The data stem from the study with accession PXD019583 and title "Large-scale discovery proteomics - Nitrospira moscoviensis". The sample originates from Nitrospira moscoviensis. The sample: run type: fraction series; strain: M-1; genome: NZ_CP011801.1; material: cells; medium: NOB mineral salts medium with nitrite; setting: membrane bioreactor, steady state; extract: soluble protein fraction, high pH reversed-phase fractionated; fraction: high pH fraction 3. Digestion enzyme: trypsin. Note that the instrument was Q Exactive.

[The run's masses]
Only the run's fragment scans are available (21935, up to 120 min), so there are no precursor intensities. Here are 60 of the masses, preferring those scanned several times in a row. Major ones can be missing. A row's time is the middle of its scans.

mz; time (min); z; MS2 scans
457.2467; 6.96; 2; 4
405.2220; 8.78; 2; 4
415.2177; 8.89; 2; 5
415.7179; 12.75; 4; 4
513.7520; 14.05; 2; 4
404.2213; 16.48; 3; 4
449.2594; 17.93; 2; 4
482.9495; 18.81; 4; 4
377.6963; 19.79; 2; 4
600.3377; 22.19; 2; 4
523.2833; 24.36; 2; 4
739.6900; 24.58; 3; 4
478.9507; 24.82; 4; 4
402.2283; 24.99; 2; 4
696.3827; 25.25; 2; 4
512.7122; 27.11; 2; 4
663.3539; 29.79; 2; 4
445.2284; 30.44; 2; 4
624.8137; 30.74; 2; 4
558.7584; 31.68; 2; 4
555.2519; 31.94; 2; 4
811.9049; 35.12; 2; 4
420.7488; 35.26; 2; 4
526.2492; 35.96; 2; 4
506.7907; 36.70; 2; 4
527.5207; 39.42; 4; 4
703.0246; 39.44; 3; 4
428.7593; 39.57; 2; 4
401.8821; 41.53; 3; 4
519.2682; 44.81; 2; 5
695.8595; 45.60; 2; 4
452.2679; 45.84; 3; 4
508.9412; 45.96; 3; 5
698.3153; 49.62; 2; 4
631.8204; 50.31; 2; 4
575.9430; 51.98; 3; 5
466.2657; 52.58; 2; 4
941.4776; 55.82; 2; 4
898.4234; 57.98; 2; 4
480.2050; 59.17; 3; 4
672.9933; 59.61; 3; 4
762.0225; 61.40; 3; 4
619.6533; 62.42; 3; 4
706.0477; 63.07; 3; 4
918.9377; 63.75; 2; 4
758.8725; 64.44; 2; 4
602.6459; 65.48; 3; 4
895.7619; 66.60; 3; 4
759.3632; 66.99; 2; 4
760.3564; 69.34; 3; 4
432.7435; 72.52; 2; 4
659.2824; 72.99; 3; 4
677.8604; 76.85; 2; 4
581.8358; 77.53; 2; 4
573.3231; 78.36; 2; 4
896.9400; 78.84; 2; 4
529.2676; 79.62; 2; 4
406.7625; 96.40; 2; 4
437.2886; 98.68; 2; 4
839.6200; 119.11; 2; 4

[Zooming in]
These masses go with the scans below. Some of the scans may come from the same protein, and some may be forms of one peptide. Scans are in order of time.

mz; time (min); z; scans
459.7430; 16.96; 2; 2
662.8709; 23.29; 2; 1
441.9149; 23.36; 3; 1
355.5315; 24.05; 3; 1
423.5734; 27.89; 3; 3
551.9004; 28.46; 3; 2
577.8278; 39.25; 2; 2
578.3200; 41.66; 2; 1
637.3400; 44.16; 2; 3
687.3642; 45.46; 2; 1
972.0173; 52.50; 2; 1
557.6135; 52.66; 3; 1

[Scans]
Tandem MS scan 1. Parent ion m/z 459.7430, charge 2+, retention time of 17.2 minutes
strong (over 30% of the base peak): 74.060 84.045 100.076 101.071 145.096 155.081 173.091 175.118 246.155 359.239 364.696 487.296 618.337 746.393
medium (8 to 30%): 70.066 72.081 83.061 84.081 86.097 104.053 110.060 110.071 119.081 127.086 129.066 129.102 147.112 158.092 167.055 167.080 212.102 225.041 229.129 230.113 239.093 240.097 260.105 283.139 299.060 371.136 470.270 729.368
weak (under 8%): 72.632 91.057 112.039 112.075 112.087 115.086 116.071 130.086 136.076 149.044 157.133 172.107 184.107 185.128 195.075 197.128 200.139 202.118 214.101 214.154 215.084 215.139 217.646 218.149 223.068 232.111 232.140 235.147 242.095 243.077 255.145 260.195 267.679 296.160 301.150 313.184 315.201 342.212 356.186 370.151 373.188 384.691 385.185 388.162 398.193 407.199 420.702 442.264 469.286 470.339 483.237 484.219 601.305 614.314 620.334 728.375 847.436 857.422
Top candidate: ATQMQLAR (confidence 0.99)
Interpreted peaks: 175.12 (y1) | 246.16 (y2) | 359.24 (y3) | 487.30 (y4) | 618.34 (y5) | 746.39 (y6) | 847.44 (y7) | 173.09 (b2) | 301.15 (b3) | 158.09 (y1-NH3) | 229.13 (y2-NH3) | 342.21 (y3-NH3) | 469.29 (y4-H2O) | 470.27 (y4-NH3) | 601.31 (y5-NH3) | 729.37 (y6-NH3) | 155.08 (b2-H2O) | 283.14 (b3-H2O) | 145.10 (a2) | 157.13 (int. LA-CO) | 185.13 (int. LA) | 202.12 (int. TQ-CO) | 212.10 (int. TQ-H2O) | 230.11 (int. TQ) | 232.11 (int. QM-CO) | 260.11 (int. QM) | 313.18 (int. QLA) | 373.19 (int. MQL) | 388.16 (int. QMQ) | 74.06 (imm T) | 84.05 (imm Q-NH3) | 86.10 (imm L/I) | 101.07 (imm Q) | 104.05 (imm M) | 112.09 (imm R-NH3)

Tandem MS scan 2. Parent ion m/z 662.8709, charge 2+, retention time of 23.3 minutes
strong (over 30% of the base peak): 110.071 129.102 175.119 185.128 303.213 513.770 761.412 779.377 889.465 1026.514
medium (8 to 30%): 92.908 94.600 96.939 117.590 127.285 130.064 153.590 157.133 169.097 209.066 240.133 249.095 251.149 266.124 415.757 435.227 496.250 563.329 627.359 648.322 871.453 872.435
Top candidate: ALIHQLESEKR picked at isotope +1 (confidence 0.99)
Interpreted peaks: 175.12 (y1) | 303.21 (y2) | 648.32 (y5) | 761.41 (y6) | 889.47 (y7) | 1026.51 (y8) | 513.77 (y8++) | 185.13 (b2) | 563.33 (b5) | 871.45 (y7-H2O) | 872.44 (y7-NH3) | 157.13 (a2) | 251.15 (int. IH) | 266.12 (int. HQ) | 110.07 (imm H)

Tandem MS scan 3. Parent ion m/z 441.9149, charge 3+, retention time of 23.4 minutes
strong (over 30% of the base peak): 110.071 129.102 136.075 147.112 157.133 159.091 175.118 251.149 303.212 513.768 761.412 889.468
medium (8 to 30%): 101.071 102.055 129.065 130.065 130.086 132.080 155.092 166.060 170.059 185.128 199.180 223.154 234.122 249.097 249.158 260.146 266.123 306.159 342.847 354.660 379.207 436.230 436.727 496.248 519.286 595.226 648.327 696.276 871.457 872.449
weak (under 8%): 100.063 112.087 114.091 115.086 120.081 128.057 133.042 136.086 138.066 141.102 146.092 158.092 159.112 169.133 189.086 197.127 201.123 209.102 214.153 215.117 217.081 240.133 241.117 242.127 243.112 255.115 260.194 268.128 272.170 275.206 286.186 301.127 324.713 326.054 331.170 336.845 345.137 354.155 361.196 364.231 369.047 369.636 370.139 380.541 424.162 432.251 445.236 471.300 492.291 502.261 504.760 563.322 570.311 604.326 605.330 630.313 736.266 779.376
Top candidate: ALIHQLESEKR (confidence 0.99)
Interpreted peaks: 175.12 (y1) | 303.21 (y2) | 432.25 (y3) | 519.29 (y4) | 260.15 (y4++) | 648.33 (y5) | 761.41 (y6) | 889.47 (y7) | 445.24 (y7++) | 513.77 (y8++) | 342.85 (y8+++) | 570.31 (y9++) | 380.54 (y9+++) | 185.13 (b2) | 563.32 (b5) | 158.09 (y1-NH3) | 286.19 (y2-NH3) | 502.26 (y4-NH3) | 630.31 (y5-H2O) | 871.46 (y7-H2O) | 872.45 (y7-NH3) | 436.23 (y7-H2O++) | 436.73 (y7-NH3++) | 504.76 (y8-H2O++) | 157.13 (a2) | 189.09 (int. ES-CO) | 217.08 (int. ES) | 223.15 (int. IH-CO) | 251.15 (int. IH) | 266.12 (int. HQ) | 364.23 (int. LIH) | 379.21 (int. IHQ) | 492.29 (int. LIHQ) | 101.07 (imm Q) | 102.06 (imm E) | 110.07 (imm H) | 112.09 (imm R-NH3)

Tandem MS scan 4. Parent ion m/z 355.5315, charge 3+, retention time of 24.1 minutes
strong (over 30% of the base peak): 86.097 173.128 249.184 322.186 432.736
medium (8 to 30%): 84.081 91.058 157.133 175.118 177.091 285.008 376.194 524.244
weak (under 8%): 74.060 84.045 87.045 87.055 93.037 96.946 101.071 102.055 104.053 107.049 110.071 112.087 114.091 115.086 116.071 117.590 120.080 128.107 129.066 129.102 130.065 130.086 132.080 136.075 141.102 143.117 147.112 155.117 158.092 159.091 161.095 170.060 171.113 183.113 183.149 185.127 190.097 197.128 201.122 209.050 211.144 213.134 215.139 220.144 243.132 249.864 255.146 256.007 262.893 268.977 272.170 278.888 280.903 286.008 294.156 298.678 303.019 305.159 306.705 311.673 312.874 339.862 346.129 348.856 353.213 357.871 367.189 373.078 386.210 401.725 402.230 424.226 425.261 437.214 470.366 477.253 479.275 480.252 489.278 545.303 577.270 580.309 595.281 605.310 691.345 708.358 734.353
Top candidate: SIIEQYRR (confidence 0.98)
Interpreted peaks: 175.12 (y1) | 311.67 (y4++) | 376.19 (y5++) | 432.74 (y6++) | 489.28 (y7++) | 201.12 (b2) | 158.09 (y1-NH3) | 477.25 (y3-NH3) | 605.31 (y4-NH3) | 734.35 (y5-NH3) | 367.19 (y5-H2O++) | 424.23 (y6-NH3++) | 183.11 (b2-H2O) | 173.13 (a2) | 577.27 (int. EQYR) | 84.05 (imm E-H2O) | 86.10 (imm L/I) | 101.07 (imm Q) | 102.06 (imm E) | 112.09 (imm R-NH3) | 136.08 (imm Y)

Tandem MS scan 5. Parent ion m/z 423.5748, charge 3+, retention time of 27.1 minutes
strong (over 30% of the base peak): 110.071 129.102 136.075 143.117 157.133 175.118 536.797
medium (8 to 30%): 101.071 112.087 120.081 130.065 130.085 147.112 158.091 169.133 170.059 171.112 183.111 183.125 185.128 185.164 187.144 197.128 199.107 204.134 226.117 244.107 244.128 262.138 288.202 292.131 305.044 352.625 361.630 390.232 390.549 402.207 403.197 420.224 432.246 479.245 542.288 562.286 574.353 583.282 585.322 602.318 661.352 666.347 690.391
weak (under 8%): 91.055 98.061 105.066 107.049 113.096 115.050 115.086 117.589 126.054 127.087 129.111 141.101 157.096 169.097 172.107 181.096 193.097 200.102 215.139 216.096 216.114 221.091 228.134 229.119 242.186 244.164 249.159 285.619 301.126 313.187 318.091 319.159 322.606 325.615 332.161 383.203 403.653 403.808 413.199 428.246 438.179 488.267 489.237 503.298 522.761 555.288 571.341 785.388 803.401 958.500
Top candidate: VPPERPAYAIR (confidence 0.95)
Interpreted peaks: 175.12 (y1) | 288.20 (y2) | 690.39 (y6) | 488.27 (y8++) | 536.80 (y9++) | 585.32 (y10++) | 390.55 (y10+++) | 197.13 (b2) | 158.09 (y1-NH3) | 958.50 (y8-NH3) | 169.13 (a2) | 332.16 (int. PAY) | 383.20 (int. PER) | 403.20 (int. PAYA) | 112.09 (imm R-NH3) | 129.11 (imm R) | 136.08 (imm Y)

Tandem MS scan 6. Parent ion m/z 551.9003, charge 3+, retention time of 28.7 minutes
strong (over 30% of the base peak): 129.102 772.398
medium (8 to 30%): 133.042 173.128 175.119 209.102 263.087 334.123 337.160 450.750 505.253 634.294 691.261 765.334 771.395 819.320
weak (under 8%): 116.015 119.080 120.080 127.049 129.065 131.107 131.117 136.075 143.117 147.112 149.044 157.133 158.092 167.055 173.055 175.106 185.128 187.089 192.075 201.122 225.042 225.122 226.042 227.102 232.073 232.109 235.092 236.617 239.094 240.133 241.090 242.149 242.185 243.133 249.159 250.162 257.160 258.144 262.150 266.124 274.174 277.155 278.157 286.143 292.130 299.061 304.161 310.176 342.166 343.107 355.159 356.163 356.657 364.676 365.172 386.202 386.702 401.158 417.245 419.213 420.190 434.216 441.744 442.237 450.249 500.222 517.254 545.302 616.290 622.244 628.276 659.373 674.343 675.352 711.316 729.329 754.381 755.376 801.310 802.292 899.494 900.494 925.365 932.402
Top candidate: not identified

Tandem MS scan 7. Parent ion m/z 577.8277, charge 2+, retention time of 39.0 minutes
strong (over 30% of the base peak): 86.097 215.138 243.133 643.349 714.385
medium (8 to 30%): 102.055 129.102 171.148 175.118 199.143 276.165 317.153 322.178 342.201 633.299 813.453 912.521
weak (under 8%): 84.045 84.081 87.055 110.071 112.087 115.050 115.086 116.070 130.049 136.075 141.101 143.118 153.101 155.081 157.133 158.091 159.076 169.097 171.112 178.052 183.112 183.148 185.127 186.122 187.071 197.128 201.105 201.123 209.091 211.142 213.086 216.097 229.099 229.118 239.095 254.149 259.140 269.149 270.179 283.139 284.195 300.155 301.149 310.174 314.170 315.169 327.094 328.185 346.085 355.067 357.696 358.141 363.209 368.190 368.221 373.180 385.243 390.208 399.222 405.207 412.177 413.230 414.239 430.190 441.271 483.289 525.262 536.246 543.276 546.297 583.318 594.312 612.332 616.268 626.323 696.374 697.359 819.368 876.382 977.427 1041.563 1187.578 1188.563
Top candidate: IEVVAPGVNTR (confidence 0.99)
Interpreted peaks: 175.12 (y1) | 276.17 (y2) | 390.21 (y3) | 546.30 (y5) | 643.35 (y6) | 322.18 (y6++) | 714.39 (y7) | 357.70 (y7++) | 813.45 (y8) | 912.52 (y9) | 1041.56 (y10) | 243.13 (b2) | 342.20 (b3) | 441.27 (b4) | 158.09 (y1-NH3) | 259.14 (y2-NH3) | 373.18 (y3-NH3) | 626.32 (y6-NH3) | 696.37 (y7-H2O) | 697.36 (y7-NH3) | 215.14 (a2) | 141.10 (int. AP-CO) | 143.12 (int. VA-CO) | 155.08 (int. PG) | 169.10 (int. AP) | 171.11 (int. VA) | 171.15 (int. VV-CO) | 199.14 (int. VV) | 201.12 (int. EV-CO) | 216.10 (int. NT) | 229.12 (int. EV) | 254.15 (int. PGV) | 270.18 (int. VVA) | 310.17 (int. EVV-H2O) | 328.19 (int. EVV) | 368.19 (int. PGVN) | 399.22 (int. EVVA) | 84.05 (imm E-H2O) | 86.10 (imm L/I) | 87.06 (imm N) | 102.06 (imm E) | 112.09 (imm R-NH3)
Probable second peptide in the scan: IEGKDPLTGGEPMETR (3+), giving 300.16 (b3) | 405.21 (y3) | 536.25 (y4) | 543.28 (b5) | 633.30 (y5) | 819.37 (y7) | 876.38 (y8) | 977.43 (y9)

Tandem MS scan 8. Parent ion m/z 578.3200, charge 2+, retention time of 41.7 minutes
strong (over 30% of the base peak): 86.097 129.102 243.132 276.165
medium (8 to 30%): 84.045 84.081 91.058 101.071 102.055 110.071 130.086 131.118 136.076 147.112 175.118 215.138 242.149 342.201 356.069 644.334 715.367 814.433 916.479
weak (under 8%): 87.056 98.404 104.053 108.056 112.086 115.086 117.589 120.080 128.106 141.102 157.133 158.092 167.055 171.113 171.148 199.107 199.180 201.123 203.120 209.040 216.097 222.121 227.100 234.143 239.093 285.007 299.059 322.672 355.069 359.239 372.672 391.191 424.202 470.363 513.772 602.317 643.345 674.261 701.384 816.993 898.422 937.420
Compared with scan 7, the neutral mass is about 0.98 Da heavier. Recurring here: scan 7's b2, b3, y1 and y2. Moved by the same mass, divided by the ion's charge: scan 7's y3 to 391.19, y6 to 644.33, y6++ to 322.67, y7 to 715.37, y8 to 814.43.
Top candidate: IEVVAPGVN[Deamidated]TR (confidence 0.99)
Interpreted peaks: 175.12 (y1) | 276.17 (y2) | 391.19 (y3) | 644.33 (y6) | 322.67 (y6++) | 715.37 (y7) | 814.43 (y8) | 243.13 (b2) | 342.20 (b3) | 158.09 (y1-NH3) | 215.14 (a2) | 171.11 (int. VA) | 84.05 (imm E-H2O) | 86.10 (imm L/I) | 102.06 (imm E) | 112.09 (imm R-NH3)

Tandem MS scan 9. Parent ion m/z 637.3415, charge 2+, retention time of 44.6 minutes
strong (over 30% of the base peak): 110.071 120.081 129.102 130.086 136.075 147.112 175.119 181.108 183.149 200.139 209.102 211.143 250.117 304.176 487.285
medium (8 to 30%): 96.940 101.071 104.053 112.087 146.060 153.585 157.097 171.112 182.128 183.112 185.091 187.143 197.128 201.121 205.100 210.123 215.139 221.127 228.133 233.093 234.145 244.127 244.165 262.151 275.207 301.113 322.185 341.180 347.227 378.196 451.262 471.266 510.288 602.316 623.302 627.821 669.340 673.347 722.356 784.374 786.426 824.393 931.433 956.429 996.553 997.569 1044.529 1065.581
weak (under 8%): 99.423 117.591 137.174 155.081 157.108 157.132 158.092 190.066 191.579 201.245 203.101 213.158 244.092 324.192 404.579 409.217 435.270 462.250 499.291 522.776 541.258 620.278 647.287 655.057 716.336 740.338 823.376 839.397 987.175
Top candidate: HALIVYDDLSK (confidence 0.99)
Interpreted peaks: 147.11 (y1) | 234.15 (y2) | 347.23 (y3) | 462.25 (y4) | 740.34 (y6) | 839.40 (y7) | 1065.58 (y9) | 209.10 (b2) | 322.19 (b3) | 435.27 (b4) | 129.10 (y1-H2O) | 130.09 (y1-NH3) | 304.18 (b3-H2O) | 181.11 (a2) | 110.07 (imm H) | 136.08 (imm Y)

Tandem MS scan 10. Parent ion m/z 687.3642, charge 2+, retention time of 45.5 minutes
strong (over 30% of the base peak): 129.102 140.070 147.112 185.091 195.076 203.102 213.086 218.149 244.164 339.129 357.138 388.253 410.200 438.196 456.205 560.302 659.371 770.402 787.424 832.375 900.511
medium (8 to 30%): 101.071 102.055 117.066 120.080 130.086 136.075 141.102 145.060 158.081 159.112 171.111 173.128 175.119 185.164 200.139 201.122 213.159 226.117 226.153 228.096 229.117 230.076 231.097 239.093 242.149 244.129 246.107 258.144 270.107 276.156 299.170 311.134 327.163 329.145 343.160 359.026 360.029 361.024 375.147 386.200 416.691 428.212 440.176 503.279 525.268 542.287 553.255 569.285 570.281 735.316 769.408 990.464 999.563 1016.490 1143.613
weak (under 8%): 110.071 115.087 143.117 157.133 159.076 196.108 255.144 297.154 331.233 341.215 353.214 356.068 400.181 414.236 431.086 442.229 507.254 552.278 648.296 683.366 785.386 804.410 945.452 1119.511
Top candidate: ETGSVIQVGDGIAK (confidence 0.99)
Interpreted peaks: 147.11 (y1) | 218.15 (y2) | 331.23 (y3) | 388.25 (y4) | 503.28 (y5) | 560.30 (y6) | 659.37 (y7) | 787.42 (y8) | 900.51 (y9) | 231.10 (b2) | 375.15 (b4) | 129.10 (y1-H2O) | 130.09 (y1-NH3) | 200.14 (y2-H2O) | 201.12 (y2-NH3) | 542.29 (y6-H2O) | 770.40 (y8-NH3) | 213.09 (b2-H2O) | 270.11 (b3-H2O) | 357.14 (b4-H2O) | 456.21 (b5-H2O) | 569.29 (b6-H2O) | 102.06 (a1) | 203.10 (a2) | 226.12 (int. GSV-H2O) | 228.10 (int. TGS-H2O) | 230.08 (int. GDG) | 242.15 (int. GIA) | 244.13 (int. GSV) | 246.11 (int. TGS) | 329.15 (int. VGDG) | 341.22 (int. VIQ) | 343.16 (int. GDGI) | 400.18 (int. QVGD) | 101.07 (imm Q)

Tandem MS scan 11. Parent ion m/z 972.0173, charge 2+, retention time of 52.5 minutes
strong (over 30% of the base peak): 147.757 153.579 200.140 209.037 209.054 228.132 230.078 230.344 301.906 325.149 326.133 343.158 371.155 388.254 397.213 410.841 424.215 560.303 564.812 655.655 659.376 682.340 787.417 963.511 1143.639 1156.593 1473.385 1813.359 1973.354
Relative to scan 10, this peptide measures about 569.31 Da heavier. The peaks in common include scan 10's y4, y6, y7 and y8.
Top candidate: QVDVKETGSVIQVGDGIAK (confidence 0.90)
Interpreted peaks: 388.25 (y4) | 560.30 (y6) | 659.38 (y7) | 787.42 (y8) | 1143.64 (y12) | 228.13 (b2) | 343.16 (b3) | 325.15 (b3-H2O) | 326.13 (b3-NH3) | 424.22 (b4-H2O) | 682.34 (b6-NH3) | 200.14 (a2) | 963.51 (p-NH3++) | 230.08 (int. GDG)

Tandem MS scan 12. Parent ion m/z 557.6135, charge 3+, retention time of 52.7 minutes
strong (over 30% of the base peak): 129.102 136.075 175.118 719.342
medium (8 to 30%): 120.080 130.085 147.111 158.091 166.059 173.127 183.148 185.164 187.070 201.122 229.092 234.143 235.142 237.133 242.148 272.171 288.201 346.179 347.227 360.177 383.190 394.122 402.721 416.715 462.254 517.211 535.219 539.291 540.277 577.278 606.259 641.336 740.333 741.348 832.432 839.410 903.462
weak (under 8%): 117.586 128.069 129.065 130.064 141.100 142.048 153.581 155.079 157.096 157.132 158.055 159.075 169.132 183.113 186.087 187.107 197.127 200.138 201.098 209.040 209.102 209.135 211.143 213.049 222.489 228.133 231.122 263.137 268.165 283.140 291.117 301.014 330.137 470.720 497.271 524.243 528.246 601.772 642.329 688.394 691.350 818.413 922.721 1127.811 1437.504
Relative to scan 9, this peptide measures about 397.15 Da heavier. Shared peaks include scan 9's y1, y2, y3, y4, y6 and y7. Shifted by that mass: scan 9's b2 to 606.26 (b6 here), b3 to 719.34 (b7 here), b4 to 832.43 (b8 here).
Top candidate: DN[Ammonia-loss]GKHALIVYDDLSK (confidence 0.70) / another sequence or form (confidence 0.30)
Interpreted peaks: 147.11 (y1) | 234.14 (y2) | 347.23 (y3) | 462.25 (y4) | 577.28 (y5) | 740.33 (y6) | 839.41 (y7) | 213.05 (b2) | 535.22 (b5) | 606.26 (b6) | 719.34 (b7) | 360.18 (b7++) | 832.43 (b8) | 416.72 (b8++) | 129.10 (y1-H2O) | 130.09 (y1-NH3) | 517.21 (b5-H2O) | 691.35 (a7) | 283.14 (int. N[Ammonia-loss]GK) | 394.12 (int. YDD) | 136.08 (imm Y)

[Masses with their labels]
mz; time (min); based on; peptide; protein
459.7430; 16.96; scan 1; ATQMQLAR; atpA
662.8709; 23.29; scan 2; ALIHQLESEKR picked at isotope +1; Alpha,alpha-trehalose-phosphate synthase (UDP-forming) (A0A0K2GE99)
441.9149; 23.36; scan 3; ALIHQLESEKR; Alpha,alpha-trehalose-phosphate synthase (UDP-forming) (A0A0K2GE99)
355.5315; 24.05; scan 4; SIIEQYRR; Alpha,alpha-trehalose-phosphate synthase (UDP-forming) (A0A0K2GE99)
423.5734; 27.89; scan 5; VPPERPAYAIR; Alpha,alpha-trehalose-phosphate synthase (UDP-forming) (A0A0K2GE99)
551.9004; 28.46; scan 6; unknown; -
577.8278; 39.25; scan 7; IEVVAPGVNTR; atpA
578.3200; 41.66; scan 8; IEVVAPGVN[Deamidated]TR; atpA
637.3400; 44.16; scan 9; HALIVYDDLSK; atpA
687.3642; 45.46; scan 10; ETGSVIQVGDGIAK; atpA
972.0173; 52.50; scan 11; QVDVKETGSVIQVGDGIAK; atpA
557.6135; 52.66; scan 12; DN[Ammonia-loss]GKHALIVYDDLSK (uncertain); atpA, if the peptide is right

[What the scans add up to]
- Scans 1, 7, 8, 9, 10 and 11: 5 peptides of ATP synthase subunit alpha (atpA, A0A0K2G725). These scans cover residues 22-40, 129-139, 255-265 and 405-412 of its 505 residues. Scan 12 may belong here too.
- Scans 2, 3, 4 and 5: 3 peptides of Alpha,alpha-trehalose-phosphate synthase (UDP-forming) (NITMOv2_2494, A0A0K2GE99). These scans cover residues 222-232, 322-332 and 575-582 of its 749 residues.